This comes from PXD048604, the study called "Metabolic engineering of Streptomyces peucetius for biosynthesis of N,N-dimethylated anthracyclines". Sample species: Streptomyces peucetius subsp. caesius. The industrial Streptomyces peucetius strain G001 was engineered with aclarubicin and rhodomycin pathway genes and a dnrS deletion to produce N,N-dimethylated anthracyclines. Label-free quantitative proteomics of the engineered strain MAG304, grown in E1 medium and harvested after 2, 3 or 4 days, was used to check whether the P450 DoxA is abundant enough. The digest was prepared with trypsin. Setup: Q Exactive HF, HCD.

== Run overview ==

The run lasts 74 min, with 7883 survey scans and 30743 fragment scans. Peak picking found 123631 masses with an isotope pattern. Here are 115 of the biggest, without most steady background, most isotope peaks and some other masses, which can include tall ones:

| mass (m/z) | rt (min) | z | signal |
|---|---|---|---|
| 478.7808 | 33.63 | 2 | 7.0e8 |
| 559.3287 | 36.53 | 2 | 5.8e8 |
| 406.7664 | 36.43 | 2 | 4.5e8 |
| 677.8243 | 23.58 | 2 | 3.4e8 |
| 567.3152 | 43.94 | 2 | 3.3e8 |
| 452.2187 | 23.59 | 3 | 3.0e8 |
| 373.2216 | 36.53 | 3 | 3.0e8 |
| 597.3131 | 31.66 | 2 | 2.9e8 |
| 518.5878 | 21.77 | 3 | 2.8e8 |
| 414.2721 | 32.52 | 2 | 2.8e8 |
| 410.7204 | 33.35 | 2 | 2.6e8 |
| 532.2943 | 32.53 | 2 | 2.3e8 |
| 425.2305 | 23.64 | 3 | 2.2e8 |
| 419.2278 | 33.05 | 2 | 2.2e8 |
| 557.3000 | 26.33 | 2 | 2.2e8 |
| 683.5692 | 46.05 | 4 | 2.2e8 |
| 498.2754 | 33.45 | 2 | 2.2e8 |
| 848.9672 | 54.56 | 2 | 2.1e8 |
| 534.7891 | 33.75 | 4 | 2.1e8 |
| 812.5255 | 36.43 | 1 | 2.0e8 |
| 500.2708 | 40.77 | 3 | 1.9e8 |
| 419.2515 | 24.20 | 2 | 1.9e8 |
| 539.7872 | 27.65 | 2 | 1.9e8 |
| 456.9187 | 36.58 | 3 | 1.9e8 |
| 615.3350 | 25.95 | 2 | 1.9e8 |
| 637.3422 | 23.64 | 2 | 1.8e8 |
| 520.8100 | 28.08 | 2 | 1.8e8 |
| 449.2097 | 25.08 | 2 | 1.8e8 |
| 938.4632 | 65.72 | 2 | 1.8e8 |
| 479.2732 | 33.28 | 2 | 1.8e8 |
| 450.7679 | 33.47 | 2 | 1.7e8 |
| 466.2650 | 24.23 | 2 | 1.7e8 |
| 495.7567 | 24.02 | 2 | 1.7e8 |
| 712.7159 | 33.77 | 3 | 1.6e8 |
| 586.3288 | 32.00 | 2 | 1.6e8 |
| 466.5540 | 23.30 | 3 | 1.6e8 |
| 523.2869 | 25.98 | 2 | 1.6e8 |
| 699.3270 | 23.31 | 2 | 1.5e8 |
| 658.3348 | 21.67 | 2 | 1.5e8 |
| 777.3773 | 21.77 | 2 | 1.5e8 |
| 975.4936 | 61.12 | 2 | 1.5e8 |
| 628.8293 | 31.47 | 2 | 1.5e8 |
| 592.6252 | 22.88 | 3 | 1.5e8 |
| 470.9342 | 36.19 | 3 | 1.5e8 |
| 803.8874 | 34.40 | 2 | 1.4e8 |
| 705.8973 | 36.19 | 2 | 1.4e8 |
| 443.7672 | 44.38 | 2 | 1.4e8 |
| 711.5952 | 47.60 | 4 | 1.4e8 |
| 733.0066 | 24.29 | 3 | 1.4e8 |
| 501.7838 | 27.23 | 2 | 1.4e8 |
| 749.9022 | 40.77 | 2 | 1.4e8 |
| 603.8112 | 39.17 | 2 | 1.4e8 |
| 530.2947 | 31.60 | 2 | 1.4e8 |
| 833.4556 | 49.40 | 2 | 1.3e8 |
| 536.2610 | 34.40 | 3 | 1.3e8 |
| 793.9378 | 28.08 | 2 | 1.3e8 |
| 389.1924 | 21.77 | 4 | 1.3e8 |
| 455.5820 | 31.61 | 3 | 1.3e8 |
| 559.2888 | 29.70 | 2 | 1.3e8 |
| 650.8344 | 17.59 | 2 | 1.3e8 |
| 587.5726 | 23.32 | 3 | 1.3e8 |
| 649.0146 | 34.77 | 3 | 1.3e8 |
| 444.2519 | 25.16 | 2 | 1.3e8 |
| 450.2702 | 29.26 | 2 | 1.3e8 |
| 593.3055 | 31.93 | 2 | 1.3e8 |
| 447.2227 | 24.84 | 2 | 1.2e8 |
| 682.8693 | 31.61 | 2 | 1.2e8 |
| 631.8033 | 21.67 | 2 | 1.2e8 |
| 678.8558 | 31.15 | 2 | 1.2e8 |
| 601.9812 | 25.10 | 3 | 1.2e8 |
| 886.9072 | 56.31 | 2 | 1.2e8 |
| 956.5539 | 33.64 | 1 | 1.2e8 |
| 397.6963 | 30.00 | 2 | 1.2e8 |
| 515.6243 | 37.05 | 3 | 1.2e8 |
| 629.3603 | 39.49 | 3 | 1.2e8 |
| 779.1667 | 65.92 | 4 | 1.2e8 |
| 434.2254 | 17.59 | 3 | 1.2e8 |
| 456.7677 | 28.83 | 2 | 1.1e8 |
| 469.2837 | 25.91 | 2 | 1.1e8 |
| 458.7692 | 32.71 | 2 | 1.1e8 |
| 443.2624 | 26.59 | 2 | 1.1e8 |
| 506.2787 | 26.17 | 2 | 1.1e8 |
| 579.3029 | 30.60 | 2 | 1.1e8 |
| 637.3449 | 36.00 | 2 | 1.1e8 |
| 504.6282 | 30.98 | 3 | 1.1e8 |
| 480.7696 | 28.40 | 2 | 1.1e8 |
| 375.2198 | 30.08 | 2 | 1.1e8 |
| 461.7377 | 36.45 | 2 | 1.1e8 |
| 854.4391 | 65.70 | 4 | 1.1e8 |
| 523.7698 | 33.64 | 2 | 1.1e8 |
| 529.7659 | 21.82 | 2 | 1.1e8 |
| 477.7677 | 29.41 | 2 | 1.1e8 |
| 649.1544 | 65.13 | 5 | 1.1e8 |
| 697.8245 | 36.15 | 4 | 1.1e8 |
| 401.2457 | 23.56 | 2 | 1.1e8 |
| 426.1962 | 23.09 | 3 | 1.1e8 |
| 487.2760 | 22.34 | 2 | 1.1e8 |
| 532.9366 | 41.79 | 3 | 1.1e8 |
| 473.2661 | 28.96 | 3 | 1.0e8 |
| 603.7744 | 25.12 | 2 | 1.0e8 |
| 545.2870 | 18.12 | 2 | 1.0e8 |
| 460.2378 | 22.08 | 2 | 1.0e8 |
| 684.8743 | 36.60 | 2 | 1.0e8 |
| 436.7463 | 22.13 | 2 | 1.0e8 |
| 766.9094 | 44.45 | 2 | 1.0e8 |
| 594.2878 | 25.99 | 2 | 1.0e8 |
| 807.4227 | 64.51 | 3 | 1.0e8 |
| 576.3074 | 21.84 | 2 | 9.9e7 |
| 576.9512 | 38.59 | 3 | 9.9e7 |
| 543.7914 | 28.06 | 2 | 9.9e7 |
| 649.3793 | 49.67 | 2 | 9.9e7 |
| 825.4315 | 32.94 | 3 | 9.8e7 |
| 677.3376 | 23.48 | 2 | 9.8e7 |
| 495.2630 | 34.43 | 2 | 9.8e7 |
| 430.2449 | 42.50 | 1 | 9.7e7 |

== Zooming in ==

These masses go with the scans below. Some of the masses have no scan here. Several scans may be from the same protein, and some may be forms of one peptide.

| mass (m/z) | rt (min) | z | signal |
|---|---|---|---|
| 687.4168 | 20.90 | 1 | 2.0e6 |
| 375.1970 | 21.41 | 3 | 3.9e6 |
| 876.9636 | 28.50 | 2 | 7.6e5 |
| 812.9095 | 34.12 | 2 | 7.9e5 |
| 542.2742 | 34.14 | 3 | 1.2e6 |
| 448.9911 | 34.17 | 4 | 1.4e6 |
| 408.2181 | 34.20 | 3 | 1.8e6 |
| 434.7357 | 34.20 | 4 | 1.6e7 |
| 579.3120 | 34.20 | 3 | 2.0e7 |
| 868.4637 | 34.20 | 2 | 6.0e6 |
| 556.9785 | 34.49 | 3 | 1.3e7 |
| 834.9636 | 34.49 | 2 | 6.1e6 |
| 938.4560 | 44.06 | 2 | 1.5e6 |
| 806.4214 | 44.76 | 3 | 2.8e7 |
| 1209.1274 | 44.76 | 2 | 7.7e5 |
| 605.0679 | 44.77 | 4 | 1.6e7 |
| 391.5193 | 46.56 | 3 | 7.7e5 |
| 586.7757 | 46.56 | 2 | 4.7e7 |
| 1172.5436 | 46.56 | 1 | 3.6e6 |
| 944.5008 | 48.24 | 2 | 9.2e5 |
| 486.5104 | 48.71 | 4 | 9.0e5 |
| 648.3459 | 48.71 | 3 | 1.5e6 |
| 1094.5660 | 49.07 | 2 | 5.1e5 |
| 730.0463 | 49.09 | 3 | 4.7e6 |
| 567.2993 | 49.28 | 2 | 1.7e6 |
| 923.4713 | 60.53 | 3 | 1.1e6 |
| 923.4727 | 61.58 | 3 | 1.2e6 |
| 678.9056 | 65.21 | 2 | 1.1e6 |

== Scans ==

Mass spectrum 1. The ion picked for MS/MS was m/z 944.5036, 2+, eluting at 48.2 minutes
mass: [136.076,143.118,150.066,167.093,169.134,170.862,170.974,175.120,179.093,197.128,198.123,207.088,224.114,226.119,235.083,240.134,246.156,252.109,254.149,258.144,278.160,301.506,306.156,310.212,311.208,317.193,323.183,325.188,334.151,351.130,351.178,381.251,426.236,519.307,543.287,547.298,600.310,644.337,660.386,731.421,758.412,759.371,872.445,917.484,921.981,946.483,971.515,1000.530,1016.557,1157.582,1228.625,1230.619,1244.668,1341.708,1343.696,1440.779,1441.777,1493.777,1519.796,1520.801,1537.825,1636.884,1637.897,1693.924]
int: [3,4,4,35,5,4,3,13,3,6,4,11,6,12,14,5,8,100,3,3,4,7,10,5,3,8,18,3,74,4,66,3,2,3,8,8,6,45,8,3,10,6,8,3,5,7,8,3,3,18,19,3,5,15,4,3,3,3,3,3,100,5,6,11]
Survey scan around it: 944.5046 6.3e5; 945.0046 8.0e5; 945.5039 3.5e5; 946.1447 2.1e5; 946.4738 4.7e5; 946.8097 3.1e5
Rank 1: [Carbamidomethyl]-HGVPVLAGEVIDTPEAAR
P(correct): 0.70
Competing matches: H[Carbamidomethyl]GVPVLAGEVIDTPEAAR (0.20)
Localization is not certain.
Peak identities for the leading candidate: 167.093 = a1, 169.134 = internal-VP-CO, 175.120 = y1, 197.128 = internal-VP, 224.114 = a2, 246.156 = y2, 252.109 = b2, 254.149 = internal-GVP, 310.212 = internal-PVL, 317.193 = y3, 323.183 = a3, 351.178 = b3, 381.251 = internal-PVLA, 519.307 = a5, 543.287 = y5, 547.298 = b5, 644.337 = y6, 660.386 = b6, 731.421 = b7, 759.371 = y7, 872.445 = y8, 917.484 = b9, 971.515 = y9, 1016.557 = b10, 1157.582 = y11, 1228.625 = y12, 1244.668 = b12, 1341.708 = y13, 1440.779 = y14, 1441.777 = y14 isotope, 1519.796 = y15-H2O, 1520.801 = y15-NH3, 1537.825 = y15, 1636.884 = y16, 1637.897 = y16 isotope, 1693.924 = y17

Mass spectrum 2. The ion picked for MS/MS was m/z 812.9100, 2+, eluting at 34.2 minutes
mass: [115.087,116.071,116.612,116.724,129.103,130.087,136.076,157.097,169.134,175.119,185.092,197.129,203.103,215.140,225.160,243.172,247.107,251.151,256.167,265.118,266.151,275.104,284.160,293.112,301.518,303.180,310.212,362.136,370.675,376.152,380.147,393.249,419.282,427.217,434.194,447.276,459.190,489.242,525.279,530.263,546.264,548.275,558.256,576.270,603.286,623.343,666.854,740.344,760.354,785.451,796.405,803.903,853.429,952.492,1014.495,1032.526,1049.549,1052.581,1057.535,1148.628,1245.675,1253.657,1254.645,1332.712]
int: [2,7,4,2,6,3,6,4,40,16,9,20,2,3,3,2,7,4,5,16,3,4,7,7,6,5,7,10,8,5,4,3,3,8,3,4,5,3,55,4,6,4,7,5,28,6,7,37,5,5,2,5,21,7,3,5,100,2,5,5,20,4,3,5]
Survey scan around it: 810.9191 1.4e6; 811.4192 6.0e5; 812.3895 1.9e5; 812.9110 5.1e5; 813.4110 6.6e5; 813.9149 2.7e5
Rank 1: EYSPVPVLHGGGQER
P(correct): 0.99
Competing matches: n/a
Peak identities: 136.076 = immonium Y, 157.097 = internal-SP-CO, 169.134 = internal-PV-CO, 175.119 = y1, 185.092 = internal-SP, 197.129 = internal-PV, 251.151 = internal-LH, 265.118 = a2, 266.151 = internal-SPV-H2O, 275.104 = b2-H2O, 284.160 = internal-SPV, 293.112 = b2, 310.212 = internal-PVL, 362.136 = b3-H2O, 370.675 = y7++, 380.147 = b3, 393.249 = internal-PVPV, 427.217 = y8++, 459.190 = b4-H2O, 489.242 = y4, 525.279 = y10++, 546.264 = y5, 548.275 = a5, 558.256 = b5-H2O, 576.270 = b5, 603.286 = y6, 623.343 = y12++, 666.854 = y13++, 740.344 = y7, 803.903 = prec-H2O++, 853.429 = y8, 952.492 = y9, 1032.526 = y10-NH3, 1049.549 = y10, 1148.628 = y11, 1245.675 = y12, 1332.712 = y13

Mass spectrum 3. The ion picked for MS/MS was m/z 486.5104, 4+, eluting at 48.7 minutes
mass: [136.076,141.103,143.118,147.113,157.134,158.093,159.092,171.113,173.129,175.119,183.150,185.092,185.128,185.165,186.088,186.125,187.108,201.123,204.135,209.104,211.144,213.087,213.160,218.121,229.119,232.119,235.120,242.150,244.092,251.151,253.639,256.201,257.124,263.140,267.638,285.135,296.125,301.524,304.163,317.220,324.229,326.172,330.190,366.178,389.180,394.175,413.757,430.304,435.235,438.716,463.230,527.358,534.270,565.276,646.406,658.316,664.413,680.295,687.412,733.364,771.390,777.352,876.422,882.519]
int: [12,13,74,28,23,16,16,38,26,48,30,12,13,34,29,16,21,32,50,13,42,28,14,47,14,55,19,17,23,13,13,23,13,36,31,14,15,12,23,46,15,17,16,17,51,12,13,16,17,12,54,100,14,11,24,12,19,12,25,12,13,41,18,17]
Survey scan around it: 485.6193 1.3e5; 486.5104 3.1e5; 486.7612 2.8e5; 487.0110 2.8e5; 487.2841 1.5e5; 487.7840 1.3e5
Rank 1: PDIHAAGDVANAFHPLLGK
P(correct): 0.99
Competing matches: n/a
Peak identities: 147.113 = y1, 185.092 = a2, 186.125 = y2-H2O, 187.108 = y2-NH3, 204.135 = y2, 213.087 = b2, 232.119 = b4++, 244.092 = internal-AGD, 257.124 = internal-ANA, 267.638 = b5++, 317.220 = y3, 324.229 = internal-PLL, 326.172 = b3, 366.178 = internal-DIH, 389.180 = b8++, 430.304 = y4, 435.235 = a4, 438.716 = b9++, 463.230 = b4, 527.358 = y5, 534.270 = b5, 664.413 = y6, 777.352 = b8, 876.422 = b9, 882.519 = y8

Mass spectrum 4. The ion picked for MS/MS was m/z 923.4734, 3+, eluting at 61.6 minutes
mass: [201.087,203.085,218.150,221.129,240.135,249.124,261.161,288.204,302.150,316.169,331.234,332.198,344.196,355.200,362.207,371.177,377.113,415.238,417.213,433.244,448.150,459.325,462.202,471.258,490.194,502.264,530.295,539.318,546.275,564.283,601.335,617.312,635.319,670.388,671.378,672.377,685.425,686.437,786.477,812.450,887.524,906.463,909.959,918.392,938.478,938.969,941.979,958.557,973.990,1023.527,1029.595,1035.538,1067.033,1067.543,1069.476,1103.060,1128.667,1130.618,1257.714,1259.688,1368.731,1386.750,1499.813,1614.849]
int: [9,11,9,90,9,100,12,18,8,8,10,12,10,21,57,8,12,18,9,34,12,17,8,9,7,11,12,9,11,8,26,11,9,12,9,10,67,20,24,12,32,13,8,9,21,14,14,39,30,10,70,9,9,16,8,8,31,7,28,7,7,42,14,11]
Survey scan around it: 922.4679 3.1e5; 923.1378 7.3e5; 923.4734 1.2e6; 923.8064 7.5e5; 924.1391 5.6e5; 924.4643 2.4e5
Rank 1: TFLAMASVAGGM[Oxidation]DIEEVAATTPEKLAK as its M+1 isotope
P(correct): 0.99
Competing matches: n/a
Peak identities: 203.085 = internal-AM, 218.150 = y2, 221.129 = a2, 249.124 = b2, 261.161 = internal-FL, 316.169 = internal-LAM, 331.234 = y3, 332.198 = internal-FLA, 344.196 = b3-H2O, 355.200 = internal-PEK, 362.207 = b3, 377.113 = internal-GGM[Oxidation]D, 415.238 = b4-H2O, 433.244 = b4, 459.325 = y4, 539.318 = internal-PEKLA, 546.275 = b5-H2O, 564.283 = b5, 617.312 = b6-H2O, 635.319 = b6, 685.425 = y6, 786.477 = y7, 887.524 = y8, 909.959 = y17++, 938.478 = y18++, 958.557 = y9, 973.990 = y19++, 1023.527 = y20++, 1029.595 = y10, 1067.033 = y21++, 1067.543 = y21++ isotope, 1128.667 = y11, 1257.714 = y12, 1368.731 = y13-H2O, 1386.750 = y13, 1499.813 = y14, 1614.849 = y15

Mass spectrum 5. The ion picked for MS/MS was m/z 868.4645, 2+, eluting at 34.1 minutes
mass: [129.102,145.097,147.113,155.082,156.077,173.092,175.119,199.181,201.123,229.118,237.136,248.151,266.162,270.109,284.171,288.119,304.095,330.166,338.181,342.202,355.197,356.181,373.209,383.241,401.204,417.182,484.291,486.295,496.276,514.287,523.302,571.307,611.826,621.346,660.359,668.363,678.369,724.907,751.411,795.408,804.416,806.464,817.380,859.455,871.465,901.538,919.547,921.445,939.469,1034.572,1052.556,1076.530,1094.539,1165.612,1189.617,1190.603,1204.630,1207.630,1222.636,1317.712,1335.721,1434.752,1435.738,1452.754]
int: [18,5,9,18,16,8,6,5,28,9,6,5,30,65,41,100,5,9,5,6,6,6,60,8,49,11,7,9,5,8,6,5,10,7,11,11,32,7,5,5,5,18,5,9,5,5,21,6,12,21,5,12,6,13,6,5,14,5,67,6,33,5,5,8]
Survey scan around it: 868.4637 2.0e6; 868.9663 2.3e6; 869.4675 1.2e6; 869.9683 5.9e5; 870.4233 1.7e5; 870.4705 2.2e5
Rank 1: ATDILGMDIKGHTVHK
P(correct): 0.99
Competing matches: n/a
Peak identities: 129.102 = y1-H2O, 145.097 = a2, 147.113 = y1, 155.082 = b2-H2O, 173.092 = b2, 201.123 = internal-TV, 229.118 = internal-DI, 237.136 = internal-VH, 266.162 = y2-H2O, 270.109 = b3-H2O, 284.171 = y2, 288.119 = b3, 304.095 = internal-GMD, 330.166 = internal-TDI, 338.181 = internal-HTV, 342.202 = internal-DIL, 373.209 = a4, 383.241 = y3, 401.204 = b4, 417.182 = internal-LGMD, 484.291 = y4, 486.295 = a5, 496.276 = b5-H2O, 514.287 = b5, 571.307 = b6, 611.826 = y11++, 621.346 = y5, 660.359 = y6-H2O, 668.363 = y12++, 678.369 = y6, 724.907 = y13++, 795.408 = b15++, 806.464 = y7, 817.380 = b8, 859.455 = prec-H2O++, 901.538 = y8-H2O, 919.547 = y8, 1034.572 = y9, 1165.612 = y10, 1204.630 = y11-H2O, 1222.636 = y11, 1317.712 = y12-H2O, 1335.721 = y12, 1434.752 = b14-H2O, 1435.738 = b14-NH3, 1452.754 = b14

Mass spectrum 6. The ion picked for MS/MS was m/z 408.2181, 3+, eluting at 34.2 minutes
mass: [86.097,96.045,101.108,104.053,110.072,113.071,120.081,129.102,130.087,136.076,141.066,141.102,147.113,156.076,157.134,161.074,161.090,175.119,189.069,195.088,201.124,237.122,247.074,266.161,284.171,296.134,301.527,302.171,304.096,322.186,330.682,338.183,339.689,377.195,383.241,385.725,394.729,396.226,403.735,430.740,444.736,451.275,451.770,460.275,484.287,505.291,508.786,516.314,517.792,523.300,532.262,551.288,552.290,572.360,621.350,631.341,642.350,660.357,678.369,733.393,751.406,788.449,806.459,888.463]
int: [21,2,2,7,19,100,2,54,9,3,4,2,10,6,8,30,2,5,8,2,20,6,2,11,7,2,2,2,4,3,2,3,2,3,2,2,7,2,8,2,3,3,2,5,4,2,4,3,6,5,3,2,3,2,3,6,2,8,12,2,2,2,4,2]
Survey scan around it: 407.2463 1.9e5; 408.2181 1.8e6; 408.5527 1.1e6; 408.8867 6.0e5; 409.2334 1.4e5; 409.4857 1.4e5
Compared with scan 5, this peptide measures about 513.28 Da lighter. The two peak together, so the shorter may have broken off the longer in the ion source. Shared peaks include scan 5's y1, y2, y3, y4, y5, y6 and y7. Shifted by that mass: scan 5's b8 to 304.096 (b3 here).
Rank 1: GMDIKGHTVHK
P(correct): 0.99
Competing matches: n/a
Peak identities: 86.097 = immonium L/I, 101.108 = immonium K, 104.053 = immonium M, 110.072 = immonium H, 129.102 = y1-H2O, 130.087 = y1-NH3, 147.113 = y1, 161.074 = a2, 189.069 = b2, 195.088 = internal-GH, 201.124 = internal-TV, 247.074 = internal-MD, 266.161 = y2-H2O, 284.171 = y2, 296.134 = internal-GHT, 302.171 = y5-H2O++, 304.096 = b3, 330.682 = y6-H2O++, 338.183 = internal-HTV, 339.689 = y6++, 383.241 = y3, 394.729 = y7-H2O++, 403.735 = y7++, 451.275 = y8-H2O++, 451.770 = y8-NH3++, 460.275 = y8++, 484.287 = y4, 508.786 = y9-H2O++, 517.792 = y9++, 621.350 = y5, 660.357 = y6-H2O, 678.369 = y6, 788.449 = y7-H2O, 806.459 = y7

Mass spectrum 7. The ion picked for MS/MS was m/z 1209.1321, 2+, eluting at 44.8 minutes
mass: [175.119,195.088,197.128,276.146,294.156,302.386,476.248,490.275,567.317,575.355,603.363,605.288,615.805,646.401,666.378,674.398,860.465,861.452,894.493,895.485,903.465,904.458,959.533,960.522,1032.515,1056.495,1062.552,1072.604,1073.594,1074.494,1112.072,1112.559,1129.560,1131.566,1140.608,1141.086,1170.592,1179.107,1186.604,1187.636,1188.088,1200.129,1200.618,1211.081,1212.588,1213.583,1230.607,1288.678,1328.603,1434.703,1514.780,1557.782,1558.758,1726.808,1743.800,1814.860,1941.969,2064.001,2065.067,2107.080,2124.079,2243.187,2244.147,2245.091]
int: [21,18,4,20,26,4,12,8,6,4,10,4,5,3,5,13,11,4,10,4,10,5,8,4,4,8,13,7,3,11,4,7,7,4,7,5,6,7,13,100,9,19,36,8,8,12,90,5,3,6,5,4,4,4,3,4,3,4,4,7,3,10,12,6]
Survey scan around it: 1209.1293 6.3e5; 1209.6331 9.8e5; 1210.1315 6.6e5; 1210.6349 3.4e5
Rank 1: HGVPVLAGEVIDTPEAAREATER
P(correct): 0.99
Competing matches: n/a
Peak identities: 175.119 = y1, 195.088 = b2, 197.128 = internal-VP, 276.146 = b3-H2O, 294.156 = b3, 476.248 = y4, 490.275 = b5, 567.317 = internal-PVLAGE, 603.363 = b6, 605.288 = y5, 615.805 = y11++, 646.401 = a7, 674.398 = b7, 860.465 = b9, 903.465 = y8, 959.533 = b10, 1032.515 = y9, 1062.552 = y20++, 1072.604 = b11, 1112.072 = y21++, 1129.560 = y10, 1140.608 = y22++, 1187.636 = b12, 1200.129 = prec-H2O++, 1200.618 = prec-NH3++, 1212.588 = y11-H2O, 1213.583 = y11-NH3, 1230.607 = y11, 1288.678 = b13, 1328.603 = y12-NH3, 1514.780 = b15, 1557.782 = y14, 1726.808 = y16-NH3, 1814.860 = y17, 1941.969 = b19, 2107.080 = y20-NH3, 2124.079 = y20

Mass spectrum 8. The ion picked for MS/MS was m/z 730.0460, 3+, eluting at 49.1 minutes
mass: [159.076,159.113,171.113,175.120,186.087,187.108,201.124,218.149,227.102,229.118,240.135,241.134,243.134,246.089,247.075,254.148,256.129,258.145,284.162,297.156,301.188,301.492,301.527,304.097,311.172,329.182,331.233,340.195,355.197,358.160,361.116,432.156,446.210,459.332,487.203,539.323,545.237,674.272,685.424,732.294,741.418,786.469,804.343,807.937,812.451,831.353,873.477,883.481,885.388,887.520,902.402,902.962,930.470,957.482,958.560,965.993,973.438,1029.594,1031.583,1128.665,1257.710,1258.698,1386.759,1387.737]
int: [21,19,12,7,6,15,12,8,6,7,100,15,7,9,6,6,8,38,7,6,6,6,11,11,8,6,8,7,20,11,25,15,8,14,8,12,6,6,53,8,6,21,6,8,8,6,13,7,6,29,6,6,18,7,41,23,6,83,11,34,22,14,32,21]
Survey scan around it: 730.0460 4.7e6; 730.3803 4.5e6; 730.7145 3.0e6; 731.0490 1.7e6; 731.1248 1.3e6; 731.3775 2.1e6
Rank 1: ASVAGGMDIEEVAATTPEKLAK
P(correct): 0.99
Competing matches: n/a
Peak identities: 159.076 = b2, 159.113 = internal-SV-CO, 171.113 = internal-VA, 186.087 = internal-AGG, 187.108 = internal-SV, 201.124 = y2-NH3, 218.149 = y2, 227.102 = internal-PE, 229.118 = internal-DI, 240.135 = b3-H2O, 243.134 = internal-IE, 246.089 = internal-GGM, 247.075 = internal-MD, 258.145 = b3, 301.188 = a4, 304.097 = internal-GMD, 311.172 = b4-H2O, 329.182 = b4, 331.233 = y3, 355.197 = internal-PEK, 358.160 = internal-DIE, 361.116 = internal-GGMD, 459.332 = y4, 487.203 = internal-DIEE, 539.323 = internal-PEKLA, 685.424 = y6, 741.418 = y14-H2O++, 786.469 = y7, 807.937 = y15++, 887.520 = y8, 930.470 = y18++, 957.482 = y19-NH3++, 958.560 = y9, 965.993 = y19++, 1029.594 = y10, 1128.665 = y11, 1257.710 = y12, 1386.759 = y13

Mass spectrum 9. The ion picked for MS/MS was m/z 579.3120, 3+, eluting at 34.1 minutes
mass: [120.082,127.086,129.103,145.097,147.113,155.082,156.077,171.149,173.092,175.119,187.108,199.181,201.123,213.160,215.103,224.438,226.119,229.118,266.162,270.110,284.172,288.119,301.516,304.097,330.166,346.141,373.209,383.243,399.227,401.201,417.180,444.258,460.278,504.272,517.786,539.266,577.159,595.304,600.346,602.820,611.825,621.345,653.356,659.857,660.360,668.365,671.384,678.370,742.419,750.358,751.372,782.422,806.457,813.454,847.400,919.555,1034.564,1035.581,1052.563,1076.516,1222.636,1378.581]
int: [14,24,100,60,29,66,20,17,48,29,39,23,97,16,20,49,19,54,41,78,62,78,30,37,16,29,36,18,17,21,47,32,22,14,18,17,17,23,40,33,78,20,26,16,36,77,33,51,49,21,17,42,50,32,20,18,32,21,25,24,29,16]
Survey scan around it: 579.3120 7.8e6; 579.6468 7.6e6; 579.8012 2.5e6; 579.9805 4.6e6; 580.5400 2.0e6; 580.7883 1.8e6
Same neutral mass as scan 5, at another charge and at about the same time. Recurring here: that scan's y5, y6, y7, y8, y9, y11, y11++ and y12++.
Rank 1: ATDILGMDIKGHTVHK
P(correct): 0.99
Competing matches: n/a
Peak identities: 129.103 = y1-H2O, 145.097 = a2, 147.113 = y1, 155.082 = b2-H2O, 173.092 = b2, 201.123 = internal-TV, 229.118 = internal-DI, 266.162 = y2-H2O, 270.110 = b3-H2O, 284.172 = y2, 288.119 = b3, 304.097 = internal-GMD, 330.166 = internal-TDI, 373.209 = a4, 383.243 = y3, 399.227 = internal-DILG, 401.201 = b4, 460.278 = y8++, 517.786 = y9++, 602.820 = y11-H2O++, 611.825 = y11++, 621.345 = y5, 659.857 = y12-NH3++, 660.360 = y6-H2O, 668.365 = y12++, 678.370 = y6, 782.422 = y14++, 806.457 = y7, 919.555 = y8, 1034.564 = y9, 1222.636 = y11
Likely co-fragmented peptide: DVMAAAGVPTAR [z=2] - 175.119 = y1, 215.103 = b2, 346.141 = b3, 417.180 = b4, 444.258 = y4, 600.346 = y6, 671.384 = y7, 742.419 = y8, 813.454 = y9

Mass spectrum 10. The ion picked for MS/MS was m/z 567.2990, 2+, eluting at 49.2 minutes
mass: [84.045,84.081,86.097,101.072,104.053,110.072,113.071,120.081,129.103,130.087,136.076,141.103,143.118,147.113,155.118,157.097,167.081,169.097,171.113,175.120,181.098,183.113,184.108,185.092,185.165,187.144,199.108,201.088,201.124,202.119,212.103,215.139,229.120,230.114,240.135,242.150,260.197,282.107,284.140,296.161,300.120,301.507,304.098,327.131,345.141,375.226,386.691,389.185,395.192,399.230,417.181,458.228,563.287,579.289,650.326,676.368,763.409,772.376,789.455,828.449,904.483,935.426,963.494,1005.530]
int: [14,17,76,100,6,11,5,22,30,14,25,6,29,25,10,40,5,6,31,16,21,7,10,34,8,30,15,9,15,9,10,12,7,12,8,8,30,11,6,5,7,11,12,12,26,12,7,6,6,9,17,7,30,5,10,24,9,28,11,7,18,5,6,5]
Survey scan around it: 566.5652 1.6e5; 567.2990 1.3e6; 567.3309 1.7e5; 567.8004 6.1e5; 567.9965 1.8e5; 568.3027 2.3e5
Rank 1: [Carbamidomethyl]-ATDILGMDIK
P(correct): 0.85
Competing matches: n/a
Peak identities: 84.081 = immonium K-NH3, 86.097 = immonium L/I, 101.072 = a1, 104.053 = immonium M, 129.103 = y1-H2O, 130.087 = y1-NH3, 143.118 = internal-LG-CO, 147.113 = y1, 171.113 = internal-LG, 201.124 = internal-DI-CO, 202.119 = a2, 212.103 = b2-H2O, 229.120 = internal-DI, 230.114 = b2, 260.197 = y2, 304.098 = internal-GMD, 327.131 = b3-H2O, 345.141 = b3, 375.226 = y3, 417.181 = internal-LGMD, 458.228 = b4, 563.287 = y5, 676.368 = y6, 789.455 = y7, 904.483 = y8, 1005.530 = y9

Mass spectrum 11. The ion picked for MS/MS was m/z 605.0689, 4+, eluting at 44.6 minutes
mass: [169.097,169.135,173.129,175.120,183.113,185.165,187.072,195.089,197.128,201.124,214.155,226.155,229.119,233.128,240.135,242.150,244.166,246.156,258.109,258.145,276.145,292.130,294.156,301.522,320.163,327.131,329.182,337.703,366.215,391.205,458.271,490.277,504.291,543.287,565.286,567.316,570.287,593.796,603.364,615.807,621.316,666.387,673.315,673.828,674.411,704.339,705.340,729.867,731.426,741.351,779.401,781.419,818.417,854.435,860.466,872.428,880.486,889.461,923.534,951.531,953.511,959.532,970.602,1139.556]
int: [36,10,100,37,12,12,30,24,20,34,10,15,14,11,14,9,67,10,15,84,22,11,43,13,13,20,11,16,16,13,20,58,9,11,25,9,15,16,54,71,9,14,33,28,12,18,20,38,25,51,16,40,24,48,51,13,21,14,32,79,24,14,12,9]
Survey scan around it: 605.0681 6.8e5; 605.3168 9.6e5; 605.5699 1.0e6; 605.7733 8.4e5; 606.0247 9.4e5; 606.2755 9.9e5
The same neutral mass as scan 7, in a different charge state and at about the same time. Shared peaks include scan 7's b2, b3, b5, b6, b9, b10, y1 and y11++.
Rank 1: HGVPVLAGEVIDTPEAAREATER
P(correct): 0.99
Competing matches: n/a
Peak identities: 175.120 = y1, 195.089 = b2, 242.150 = internal-LAG, 258.109 = internal-AGE, 276.145 = b3-H2O, 294.156 = b3, 337.703 = b7++, 366.215 = b8++, 391.205 = b4, 490.277 = b5, 565.286 = y10++, 567.316 = internal-PVLAGE, 603.364 = b6, 615.807 = y11++, 673.315 = y12++, 729.867 = y13++, 731.426 = b8, 779.401 = y14++, 860.466 = b9, 872.428 = y16++, 959.532 = b10

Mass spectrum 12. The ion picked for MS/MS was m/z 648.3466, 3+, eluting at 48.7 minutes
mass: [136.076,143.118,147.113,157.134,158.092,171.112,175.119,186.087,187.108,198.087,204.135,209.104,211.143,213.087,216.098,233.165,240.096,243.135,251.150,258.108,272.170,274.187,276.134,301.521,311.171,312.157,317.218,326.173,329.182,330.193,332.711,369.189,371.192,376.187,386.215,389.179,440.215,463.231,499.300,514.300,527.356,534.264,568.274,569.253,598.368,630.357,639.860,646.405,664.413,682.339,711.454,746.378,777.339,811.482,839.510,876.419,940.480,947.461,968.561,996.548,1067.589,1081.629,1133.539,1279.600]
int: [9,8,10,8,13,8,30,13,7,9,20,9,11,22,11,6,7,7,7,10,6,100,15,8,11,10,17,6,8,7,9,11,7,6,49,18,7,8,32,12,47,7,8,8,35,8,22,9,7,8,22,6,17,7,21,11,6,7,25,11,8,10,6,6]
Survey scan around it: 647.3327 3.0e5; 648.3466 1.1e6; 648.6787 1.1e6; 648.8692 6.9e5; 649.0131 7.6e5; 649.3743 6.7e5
The same neutral mass as scan 3, in a different charge state and at about the same time. The peaks in common include that scan's b8, b8++, b9, y1, y2, y3, y5 and y6.
Rank 1: PDIHAAGDVANAFHPLLGK
P(correct): 0.99
Competing matches: n/a
Peak identities: 147.113 = y1, 187.108 = y2-NH3, 204.135 = y2, 213.087 = b2, 317.218 = y3, 326.173 = b3, 332.711 = y6++, 389.179 = b8++, 463.231 = b4, 527.356 = y5, 534.264 = b5, 664.413 = y6, 777.339 = b8, 811.482 = y7, 876.419 = b9, 947.461 = b10, 996.548 = y9, 1067.589 = y10, 1279.600 = b13

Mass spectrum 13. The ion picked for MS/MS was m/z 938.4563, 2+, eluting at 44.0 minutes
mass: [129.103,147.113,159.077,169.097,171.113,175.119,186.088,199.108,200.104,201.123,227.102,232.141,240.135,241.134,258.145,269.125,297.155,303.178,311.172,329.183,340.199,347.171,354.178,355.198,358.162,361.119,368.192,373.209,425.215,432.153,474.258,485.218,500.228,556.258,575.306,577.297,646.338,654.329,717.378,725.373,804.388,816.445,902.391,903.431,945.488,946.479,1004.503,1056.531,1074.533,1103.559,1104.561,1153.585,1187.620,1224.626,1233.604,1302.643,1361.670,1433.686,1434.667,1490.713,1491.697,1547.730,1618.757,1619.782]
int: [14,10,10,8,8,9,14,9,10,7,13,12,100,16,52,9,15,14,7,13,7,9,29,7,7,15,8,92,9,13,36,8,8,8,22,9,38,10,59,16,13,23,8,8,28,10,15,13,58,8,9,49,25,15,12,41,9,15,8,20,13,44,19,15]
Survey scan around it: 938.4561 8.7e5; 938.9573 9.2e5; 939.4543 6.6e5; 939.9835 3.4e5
Compared with scan 8, the neutral mass is about 312.22 Da lighter. The peaks in common include that scan's b2, b3 and b4. Shifted by that mass: scan 8's y4 to 147.113 (y1 here), y6 to 373.209 (y3 here), y7 to 474.258 (y4 here), y8 to 575.306 (y5 here), y9 to 646.338 (y6 here).
Rank 1: ASVAGGMDIEEVAATTPEK
P(correct): 0.99
Competing matches: n/a
Peak identities: 129.103 = y1-H2O, 147.113 = y1, 159.077 = b2, 171.113 = internal-VA, 186.088 = internal-AGG, 199.108 = internal-TP, 227.102 = internal-PE, 240.135 = b3-H2O, 258.145 = b3, 311.172 = b4-H2O, 329.183 = b4, 355.198 = y3-H2O, 358.162 = internal-DIE, 361.119 = internal-GGMD, 368.192 = b5-H2O, 373.209 = y3, 425.215 = b6-H2O, 474.258 = y4, 556.258 = b7-H2O, 575.306 = y5, 646.338 = y6, 717.378 = y7, 816.445 = y8, 945.488 = y9, 1056.531 = y10-H2O, 1074.533 = y10, 1187.620 = y11, 1302.643 = y12, 1433.686 = y13, 1490.713 = y14, 1547.730 = y15, 1618.757 = y16

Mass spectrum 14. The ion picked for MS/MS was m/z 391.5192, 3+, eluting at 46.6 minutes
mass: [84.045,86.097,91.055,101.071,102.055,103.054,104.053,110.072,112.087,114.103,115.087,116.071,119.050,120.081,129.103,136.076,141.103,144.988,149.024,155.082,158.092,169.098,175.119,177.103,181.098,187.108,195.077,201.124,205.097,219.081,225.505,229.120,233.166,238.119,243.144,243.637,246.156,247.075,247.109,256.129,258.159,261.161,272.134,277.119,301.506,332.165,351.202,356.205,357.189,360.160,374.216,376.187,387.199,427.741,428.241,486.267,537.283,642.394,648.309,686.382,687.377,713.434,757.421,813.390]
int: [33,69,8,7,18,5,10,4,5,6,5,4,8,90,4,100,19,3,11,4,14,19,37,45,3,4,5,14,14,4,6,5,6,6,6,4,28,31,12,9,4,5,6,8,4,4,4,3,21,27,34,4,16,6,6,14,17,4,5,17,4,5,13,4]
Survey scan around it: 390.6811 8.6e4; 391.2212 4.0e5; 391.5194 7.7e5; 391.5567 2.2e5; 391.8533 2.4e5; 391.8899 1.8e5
Rank 1: MDLFEYQAR
P(correct): 0.99
Competing matches: n/a
Peak identities: 84.045 = immonium E-H2O, 86.097 = immonium L/I, 101.071 = immonium Q, 102.055 = immonium E, 104.053 = immonium M, 112.087 = immonium R-NH3, 120.081 = immonium F, 136.076 = immonium Y, 158.092 = y1-NH3, 175.119 = y1, 201.124 = internal-DL-CO, 219.081 = a2, 229.120 = internal-DL, 233.166 = internal-LF-CO, 246.156 = y2, 247.075 = b2, 261.161 = internal-LF, 277.119 = internal-FE, 332.165 = a3, 356.205 = y3-H2O, 357.189 = y3-NH3, 360.160 = b3, 374.216 = y3, 376.187 = internal-DLF, 537.283 = y4, 648.309 = y5-H2O, 813.390 = y6

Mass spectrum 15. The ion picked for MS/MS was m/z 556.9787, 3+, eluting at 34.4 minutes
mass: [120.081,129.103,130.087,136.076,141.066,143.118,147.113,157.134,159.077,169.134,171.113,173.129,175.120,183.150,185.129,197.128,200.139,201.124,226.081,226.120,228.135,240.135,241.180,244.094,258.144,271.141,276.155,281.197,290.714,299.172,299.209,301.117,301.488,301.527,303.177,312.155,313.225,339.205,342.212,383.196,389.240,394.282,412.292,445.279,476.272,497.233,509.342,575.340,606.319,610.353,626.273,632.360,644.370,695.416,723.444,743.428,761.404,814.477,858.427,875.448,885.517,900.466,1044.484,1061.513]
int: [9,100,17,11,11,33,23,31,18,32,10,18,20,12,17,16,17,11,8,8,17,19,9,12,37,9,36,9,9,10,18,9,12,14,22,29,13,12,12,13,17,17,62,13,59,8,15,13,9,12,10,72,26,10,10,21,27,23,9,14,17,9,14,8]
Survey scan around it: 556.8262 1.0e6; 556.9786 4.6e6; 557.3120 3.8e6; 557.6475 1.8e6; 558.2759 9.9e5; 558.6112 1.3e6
Rank 1: LAKVPVDANEGVSIEK
P(correct): 0.99
Competing matches: n/a
Peak identities: 129.103 = y1-H2O, 130.087 = y1-NH3, 147.113 = y1, 157.134 = a2, 169.134 = internal-VP-CO, 173.129 = internal-SI-CO, 185.129 = b2, 197.128 = internal-VP, 200.139 = internal-AK, 201.124 = internal-SI, 226.081 = internal-NE-H2O, 244.094 = internal-NE, 258.144 = y2-H2O, 276.155 = y2, 299.209 = internal-AKV, 301.117 = internal-DAN, 312.155 = internal-PVD, 313.225 = b3, 383.196 = internal-PVDA, 389.240 = y3, 394.282 = b4-H2O, 412.292 = b4, 476.272 = y4, 497.233 = internal-PVDAN, 509.342 = b5, 575.340 = y5, 632.360 = y6, 723.444 = b7, 761.404 = y7, 858.427 = y8-NH3, 875.448 = y8, 1044.484 = y10-NH3, 1061.513 = y10
Likely co-fragmented peptide: AGVAAVAQLGGAK [z=2] - 228.135 = b3, 299.172 = b4, 445.279 = y5, 644.370 = y7, 814.477 = y9, 885.517 = y10

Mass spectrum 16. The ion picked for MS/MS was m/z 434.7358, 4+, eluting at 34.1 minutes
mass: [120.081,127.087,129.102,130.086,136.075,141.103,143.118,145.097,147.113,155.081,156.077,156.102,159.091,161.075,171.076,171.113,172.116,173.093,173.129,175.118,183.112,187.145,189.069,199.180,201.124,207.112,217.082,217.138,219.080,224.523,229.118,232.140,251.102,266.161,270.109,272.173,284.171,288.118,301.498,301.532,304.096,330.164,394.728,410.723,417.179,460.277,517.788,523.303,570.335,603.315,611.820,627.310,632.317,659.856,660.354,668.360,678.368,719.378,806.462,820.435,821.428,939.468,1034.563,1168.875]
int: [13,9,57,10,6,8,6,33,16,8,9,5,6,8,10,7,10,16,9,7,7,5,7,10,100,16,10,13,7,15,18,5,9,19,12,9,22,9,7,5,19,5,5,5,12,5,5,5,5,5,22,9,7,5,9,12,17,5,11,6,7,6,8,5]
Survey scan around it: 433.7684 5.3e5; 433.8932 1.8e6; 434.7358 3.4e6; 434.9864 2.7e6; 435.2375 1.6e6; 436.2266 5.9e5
The same neutral mass as scan 9, at another charge and at about the same time. The peaks in common include that scan's y2, y6, y7, y8++, y9, y9++, y11++ and y12++.
Rank 1: ATDILGMDIKGHTVHK
P(correct): 0.99
Competing matches: n/a
Peak identities: 129.102 = y1-H2O, 130.086 = y1-NH3, 145.097 = a2, 147.113 = y1, 155.081 = b2-H2O, 173.093 = b2, 266.161 = y2-H2O, 270.109 = b3-H2O, 284.171 = y2, 288.118 = b3, 304.096 = internal-GMD, 330.164 = internal-TDI, 394.728 = y7-H2O++, 417.179 = internal-LGMD, 460.277 = y8++, 517.788 = y9++, 603.315 = y11-NH3++, 611.820 = y11++, 659.856 = y12-NH3++, 660.354 = y6-H2O, 668.360 = y12++, 678.368 = y6, 806.462 = y7, 1034.563 = y9

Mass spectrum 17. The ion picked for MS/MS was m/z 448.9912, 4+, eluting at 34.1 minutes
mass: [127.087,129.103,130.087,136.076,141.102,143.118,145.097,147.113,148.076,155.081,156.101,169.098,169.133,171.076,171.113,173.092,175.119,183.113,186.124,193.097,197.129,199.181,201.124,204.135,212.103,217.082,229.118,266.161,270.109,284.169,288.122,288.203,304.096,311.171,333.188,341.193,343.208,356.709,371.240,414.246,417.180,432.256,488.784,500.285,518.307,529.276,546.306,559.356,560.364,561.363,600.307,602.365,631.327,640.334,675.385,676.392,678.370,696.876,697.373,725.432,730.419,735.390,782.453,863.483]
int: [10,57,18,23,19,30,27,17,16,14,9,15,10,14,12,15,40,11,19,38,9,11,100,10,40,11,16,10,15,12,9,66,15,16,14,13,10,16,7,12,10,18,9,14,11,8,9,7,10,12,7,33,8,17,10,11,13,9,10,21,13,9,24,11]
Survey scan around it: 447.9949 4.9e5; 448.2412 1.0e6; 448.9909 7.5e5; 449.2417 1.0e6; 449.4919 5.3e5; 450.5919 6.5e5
Rank 1: ATDILGMDIKGH[Carbamidomethyl]TVHK
P(correct): 0.50
Competing matches: ATDILGMDIK[Carbamidomethyl]GHTVHK (0.15); ATDILGMDIKGHTVH[Carbamidomethyl]K (0.10)
Localization is not certain.
Peak identities for the leading candidate: 129.103 = y1-H2O, 130.087 = y1-NH3, 145.097 = a2, 147.113 = y1, 155.081 = b2-H2O, 173.092 = b2, 266.161 = y2-H2O, 270.109 = b3-H2O, 284.169 = y2, 288.122 = b3, 488.784 = y8++, 546.306 = y9++, 631.327 = y11-H2O++, 640.334 = y11++, 678.370 = y5, 696.876 = y12++, 697.373 = y12++ isotope, 735.390 = y6, 863.483 = y7

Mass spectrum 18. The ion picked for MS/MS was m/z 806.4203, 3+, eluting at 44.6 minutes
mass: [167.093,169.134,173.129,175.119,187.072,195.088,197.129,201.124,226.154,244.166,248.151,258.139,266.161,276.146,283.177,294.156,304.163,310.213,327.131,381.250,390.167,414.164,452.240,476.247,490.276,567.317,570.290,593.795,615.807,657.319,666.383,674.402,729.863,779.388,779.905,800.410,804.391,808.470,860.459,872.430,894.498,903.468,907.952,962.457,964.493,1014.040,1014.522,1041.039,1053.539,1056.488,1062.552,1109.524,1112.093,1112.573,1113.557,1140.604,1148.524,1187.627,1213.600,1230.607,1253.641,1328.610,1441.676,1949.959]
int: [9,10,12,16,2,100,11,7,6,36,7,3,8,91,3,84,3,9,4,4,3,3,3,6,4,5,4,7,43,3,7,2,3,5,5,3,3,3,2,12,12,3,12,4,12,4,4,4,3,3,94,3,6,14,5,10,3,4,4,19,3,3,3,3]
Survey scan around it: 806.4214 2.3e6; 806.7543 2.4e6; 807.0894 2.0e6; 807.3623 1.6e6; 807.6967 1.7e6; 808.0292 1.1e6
Same neutral mass as scan 11, in a different charge state and at about the same time. Shared peaks include scan 11's b3, b5, b9, y1, y11++, y13++, y14++ and y16++.
Rank 1: HGVPVLAGEVIDTPEAAREATER
P(correct): 0.99
Competing matches: n/a
Peak identities: 167.093 = a2, 169.134 = internal-VP-CO, 175.119 = y1, 187.072 = internal-GE, 195.088 = b2, 197.129 = internal-VP, 266.161 = a3, 276.146 = b3-H2O, 294.156 = b3, 304.163 = y2, 310.213 = internal-PVL, 381.250 = internal-PVLA, 452.240 = y8++, 476.247 = y4, 490.276 = b5, 567.317 = internal-PVLAGE, 615.807 = y11++, 674.402 = b7, 729.863 = y13++, 779.388 = y14++, 800.410 = prec-H2O+++, 860.459 = b9, 872.430 = y16++, 903.468 = y8, 907.952 = y17++, 964.493 = y18++, 1014.040 = y19++, 1053.539 = y20-H2O++, 1062.552 = y20++, 1112.093 = y21++, 1113.557 = b22-NH3++, 1140.604 = y22++, 1187.627 = b12, 1213.600 = y11-NH3, 1230.607 = y11, 1328.610 = y12-NH3, 1441.676 = y13-NH3

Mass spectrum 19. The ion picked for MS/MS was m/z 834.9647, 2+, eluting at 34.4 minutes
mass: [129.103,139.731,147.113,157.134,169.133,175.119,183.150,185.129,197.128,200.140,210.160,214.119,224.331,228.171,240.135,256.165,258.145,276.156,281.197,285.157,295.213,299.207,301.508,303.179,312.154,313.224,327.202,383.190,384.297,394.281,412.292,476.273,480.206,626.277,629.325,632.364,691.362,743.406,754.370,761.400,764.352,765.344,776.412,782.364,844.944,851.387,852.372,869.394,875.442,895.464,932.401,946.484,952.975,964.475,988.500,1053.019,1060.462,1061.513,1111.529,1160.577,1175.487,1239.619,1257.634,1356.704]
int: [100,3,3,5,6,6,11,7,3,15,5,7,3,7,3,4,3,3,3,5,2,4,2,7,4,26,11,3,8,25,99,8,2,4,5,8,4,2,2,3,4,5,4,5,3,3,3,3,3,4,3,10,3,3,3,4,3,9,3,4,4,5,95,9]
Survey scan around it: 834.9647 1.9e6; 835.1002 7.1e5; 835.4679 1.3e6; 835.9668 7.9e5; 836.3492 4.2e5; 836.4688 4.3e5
Same neutral mass as scan 15, at another charge and at about the same time. Recurring here: that scan's b4, y1, y2, y4, y6, y7, y8 and y10.
Rank 1: LAKVPVDANEGVSIEK
P(correct): 0.99
Competing matches: n/a
Peak identities: 129.103 = y1-H2O, 147.113 = y1, 157.134 = a2, 169.133 = internal-VP-CO, 185.129 = b2, 197.128 = internal-VP, 200.140 = internal-AK, 228.171 = internal-KV, 258.145 = y2-H2O, 276.156 = y2, 295.213 = b3-H2O, 299.207 = internal-AKV, 312.154 = internal-PVD, 313.224 = b3, 383.190 = internal-PVDA, 384.297 = a4, 394.281 = b4-H2O, 412.292 = b4, 476.273 = y4, 626.277 = internal-PVDANE, 629.325 = y12++, 632.364 = y6, 761.400 = y7, 875.442 = y8, 946.484 = y9, 1061.513 = y10, 1160.577 = y11, 1239.619 = y12-H2O, 1257.634 = y12, 1356.704 = y13

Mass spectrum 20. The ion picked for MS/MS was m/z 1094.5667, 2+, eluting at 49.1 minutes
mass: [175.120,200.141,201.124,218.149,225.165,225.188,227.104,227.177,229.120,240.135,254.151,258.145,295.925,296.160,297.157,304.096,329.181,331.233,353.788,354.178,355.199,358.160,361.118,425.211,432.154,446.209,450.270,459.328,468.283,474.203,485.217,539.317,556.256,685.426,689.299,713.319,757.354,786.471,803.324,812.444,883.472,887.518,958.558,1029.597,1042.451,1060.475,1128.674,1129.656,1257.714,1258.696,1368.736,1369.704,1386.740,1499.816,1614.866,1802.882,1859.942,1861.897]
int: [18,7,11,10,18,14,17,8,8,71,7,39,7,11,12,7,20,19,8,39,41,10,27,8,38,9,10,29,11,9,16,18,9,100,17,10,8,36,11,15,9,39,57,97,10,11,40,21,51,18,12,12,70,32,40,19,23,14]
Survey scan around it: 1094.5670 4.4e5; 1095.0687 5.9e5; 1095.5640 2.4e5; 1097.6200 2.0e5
Same neutral mass as scan 8, at another charge and at about the same time. Recurring here: scan 8's y6, y7, y8, y9, y10, y11, y12 and y13.
Rank 1: ASVAGGMDIEEVAATTPEKLAK
P(correct): 0.99
Competing matches: n/a
Peak identities: 200.141 = y2-H2O, 201.124 = y2-NH3, 218.149 = y2, 227.104 = internal-PE, 229.120 = internal-DI, 240.135 = b3-H2O, 258.145 = b3, 304.096 = internal-GMD, 329.181 = b4, 331.233 = y3, 355.199 = internal-PEK, 358.160 = internal-DIE, 361.118 = internal-GGMD, 425.211 = b6-H2O, 459.328 = y4, 468.283 = internal-PEKL, 539.317 = internal-PEKLA, 556.256 = b7-H2O, 685.426 = y6, 689.299 = b8, 786.471 = y7, 887.518 = y8, 958.558 = y9, 1029.597 = y10, 1042.451 = b11-H2O, 1060.475 = b11, 1128.674 = y11, 1257.714 = y12, 1368.736 = y13-H2O, 1369.704 = y13-NH3, 1386.740 = y13, 1499.816 = y14, 1614.866 = y15, 1859.942 = y18

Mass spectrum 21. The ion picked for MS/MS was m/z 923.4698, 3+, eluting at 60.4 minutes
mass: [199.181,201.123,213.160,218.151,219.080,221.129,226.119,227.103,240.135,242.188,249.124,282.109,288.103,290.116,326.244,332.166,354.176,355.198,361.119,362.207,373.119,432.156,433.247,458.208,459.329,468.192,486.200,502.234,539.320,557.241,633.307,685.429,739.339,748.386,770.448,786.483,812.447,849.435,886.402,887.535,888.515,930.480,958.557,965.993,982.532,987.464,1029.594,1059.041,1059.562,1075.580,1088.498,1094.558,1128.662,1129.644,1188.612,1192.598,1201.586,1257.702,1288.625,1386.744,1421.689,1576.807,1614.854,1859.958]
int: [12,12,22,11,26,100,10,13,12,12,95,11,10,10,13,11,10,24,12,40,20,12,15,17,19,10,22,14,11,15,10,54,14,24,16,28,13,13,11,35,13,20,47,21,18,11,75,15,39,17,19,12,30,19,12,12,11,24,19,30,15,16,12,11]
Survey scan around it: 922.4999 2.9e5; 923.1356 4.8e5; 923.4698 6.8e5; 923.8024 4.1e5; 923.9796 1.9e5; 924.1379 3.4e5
Rank 1: TFLAM[Oxidation]ASVAGGMDIEEVAATTPEKLAK as its M+1 isotope
P(correct): 0.99
Competing matches: n/a
Peak identities: 201.123 = y2-NH3, 218.151 = y2, 219.080 = internal-AM[Oxidation], 221.129 = a2, 227.103 = internal-PE, 242.188 = internal-KL, 249.124 = b2, 290.116 = internal-AM[Oxidation]A, 332.166 = internal-LAM[Oxidation], 355.198 = internal-PEK, 361.119 = internal-GGMD, 362.207 = b3, 433.247 = b4, 459.329 = y4, 539.320 = internal-PEKLA, 633.307 = b6-H2O, 685.429 = y6, 786.483 = y7, 887.535 = y8, 930.480 = y18++, 958.557 = y9, 965.993 = y19++, 1029.594 = y10, 1059.041 = y21++, 1094.558 = y22++, 1128.662 = y11, 1257.702 = y12, 1386.744 = y13, 1614.854 = y15, 1859.958 = y18

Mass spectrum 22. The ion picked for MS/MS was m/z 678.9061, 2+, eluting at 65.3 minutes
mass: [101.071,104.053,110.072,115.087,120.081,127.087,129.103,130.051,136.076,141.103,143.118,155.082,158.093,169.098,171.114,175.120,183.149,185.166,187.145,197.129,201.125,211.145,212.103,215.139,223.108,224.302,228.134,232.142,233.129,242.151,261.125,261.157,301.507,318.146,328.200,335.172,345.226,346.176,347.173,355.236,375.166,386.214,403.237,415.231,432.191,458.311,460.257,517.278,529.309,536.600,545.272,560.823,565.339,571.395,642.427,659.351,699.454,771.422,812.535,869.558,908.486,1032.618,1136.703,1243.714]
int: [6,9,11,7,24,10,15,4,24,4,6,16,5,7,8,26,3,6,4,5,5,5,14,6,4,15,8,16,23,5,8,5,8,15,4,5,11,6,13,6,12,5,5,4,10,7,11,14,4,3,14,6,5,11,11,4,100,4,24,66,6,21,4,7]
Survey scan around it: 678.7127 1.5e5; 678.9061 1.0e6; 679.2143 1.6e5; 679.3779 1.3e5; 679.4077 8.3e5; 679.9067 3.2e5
Rank 1: IGGPYGIGALLLGR
P(correct): 0.99
Competing matches: n/a
Peak identities: 127.087 = internal-GP-CO, 136.076 = immonium Y, 143.118 = a2, 155.082 = internal-GP, 158.093 = y1-NH3, 171.114 = b2, 175.120 = y1, 212.103 = internal-GGP, 228.134 = b3, 232.142 = y2, 233.129 = internal-PY-CO, 242.151 = internal-IGA, 261.125 = internal-PY, 318.146 = internal-GPY, 328.200 = y3-NH3, 345.226 = y3, 355.236 = internal-IGAL, 375.166 = internal-GGPY, 458.311 = y4, 517.278 = a6, 545.272 = b6, 565.339 = y11++, 571.395 = y5, 642.427 = y6, 699.454 = y7, 812.535 = y8, 869.558 = y9, 1032.618 = y10, 1243.714 = y13

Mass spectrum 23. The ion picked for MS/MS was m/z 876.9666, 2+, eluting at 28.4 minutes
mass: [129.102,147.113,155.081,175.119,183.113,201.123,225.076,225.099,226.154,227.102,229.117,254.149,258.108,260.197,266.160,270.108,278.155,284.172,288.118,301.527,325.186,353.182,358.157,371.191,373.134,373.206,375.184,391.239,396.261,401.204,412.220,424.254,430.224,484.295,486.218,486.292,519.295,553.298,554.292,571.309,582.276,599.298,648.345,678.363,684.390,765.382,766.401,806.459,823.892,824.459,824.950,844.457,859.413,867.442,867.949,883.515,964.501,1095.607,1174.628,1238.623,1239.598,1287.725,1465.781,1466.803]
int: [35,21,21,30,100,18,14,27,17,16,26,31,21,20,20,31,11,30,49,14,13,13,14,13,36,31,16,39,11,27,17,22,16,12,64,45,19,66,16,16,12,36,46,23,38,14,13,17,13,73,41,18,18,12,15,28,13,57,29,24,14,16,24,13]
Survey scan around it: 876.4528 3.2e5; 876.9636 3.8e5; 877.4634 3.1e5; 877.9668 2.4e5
Rank 1: ATDILGM[Oxidation]DIKGHTVHK as its M+1 isotope
P(correct): 0.99
Competing matches: n/a
Peak identities: 129.102 = y1-H2O, 147.113 = y1, 155.081 = b2-H2O, 266.160 = y2-H2O, 270.108 = b3-H2O, 284.172 = y2, 288.118 = b3, 373.206 = a4, 401.204 = b4, 553.298 = b6-H2O, 571.309 = b6, 678.363 = y6, 806.459 = y7, 844.457 = prec-CH4SO++, 867.442 = prec-H2O++, 867.949 = prec-NH3++, 1174.628 = y11-CH4SO, 1238.623 = y11

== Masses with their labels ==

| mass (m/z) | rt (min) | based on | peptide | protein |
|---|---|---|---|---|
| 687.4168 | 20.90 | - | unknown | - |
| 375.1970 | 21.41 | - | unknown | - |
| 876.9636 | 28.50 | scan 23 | ATDILGM[Oxidation]DIKGHTVHK as its M+1 isotope | sucC |
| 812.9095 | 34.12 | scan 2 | EYSPVPVLHGGGQER | Cysteine desulfurase (A0ABY6ICX7) |
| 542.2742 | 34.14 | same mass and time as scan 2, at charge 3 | EYSPVPVLHGGGQER | Cysteine desulfurase (A0ABY6ICX7) |
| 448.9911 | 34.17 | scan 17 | ATDILGMDIKGH[Carbamidomethyl]TVHK (only a guess) | sucC, if the peptide is right |
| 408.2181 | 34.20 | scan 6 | GMDIKGHTVHK | sucC |
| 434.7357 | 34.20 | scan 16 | ATDILGMDIKGHTVHK | sucC |
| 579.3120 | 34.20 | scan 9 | ATDILGMDIKGHTVHK | sucC |
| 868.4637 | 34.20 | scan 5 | ATDILGMDIKGHTVHK | sucC |
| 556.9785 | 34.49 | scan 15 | LAKVPVDANEGVSIEK | sucC |
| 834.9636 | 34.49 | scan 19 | LAKVPVDANEGVSIEK | sucC |
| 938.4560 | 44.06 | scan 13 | ASVAGGMDIEEVAATTPEK | sucC |
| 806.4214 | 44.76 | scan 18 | HGVPVLAGEVIDTPEAAREATER | sucC |
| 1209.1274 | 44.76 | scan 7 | HGVPVLAGEVIDTPEAAREATER | sucC |
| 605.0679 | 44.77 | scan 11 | HGVPVLAGEVIDTPEAAREATER | sucC |
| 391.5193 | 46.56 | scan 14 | MDLFEYQAR | sucC |
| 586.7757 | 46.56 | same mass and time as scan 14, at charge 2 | MDLFEYQAR | sucC |
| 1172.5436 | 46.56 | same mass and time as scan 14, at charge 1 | MDLFEYQAR | sucC |
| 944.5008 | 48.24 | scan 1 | [Carbamidomethyl]-HGVPVLAGEVIDTPEAAR (site uncertain) | sucC |
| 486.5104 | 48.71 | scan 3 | PDIHAAGDVANAFHPLLGK | - |
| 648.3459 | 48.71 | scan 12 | PDIHAAGDVANAFHPLLGK | - |
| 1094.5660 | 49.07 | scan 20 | ASVAGGMDIEEVAATTPEKLAK | sucC |
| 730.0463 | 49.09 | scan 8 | ASVAGGMDIEEVAATTPEKLAK | sucC |
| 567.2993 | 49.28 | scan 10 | [Carbamidomethyl]-ATDILGMDIK | sucC |
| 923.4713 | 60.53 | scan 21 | TFLAM[Oxidation]ASVAGGMDIEEVAATTPEKLAK as its M+1 isotope | sucC |
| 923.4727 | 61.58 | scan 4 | TFLAMASVAGGM[Oxidation]DIEEVAATTPEKLAK as its M+1 isotope | sucC |
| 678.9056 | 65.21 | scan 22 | IGGPYGIGALLLGR | Cysteine desulfurase (A0ABY6ICX7) |

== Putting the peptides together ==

- Scans 1, 4, 5, 6, 7, 8, 9, 10, 11, 13, 14, 15, 16, 18, 19, 20, 21 and 23: 10 peptides of Succinate--CoA ligase [ADP-forming] subunit beta (sucC, A0ABY6IA98). These scans cover residues 1-9, 15-37, 72-87 and 113-152 of its 393 residues. Scan 17 may belong here too.
- Scans 2 and 22: 2 peptides of Cysteine desulfurase (OGH68_25905, A0ABY6ICX7). These scans cover residues 207-235 of its 387 residues.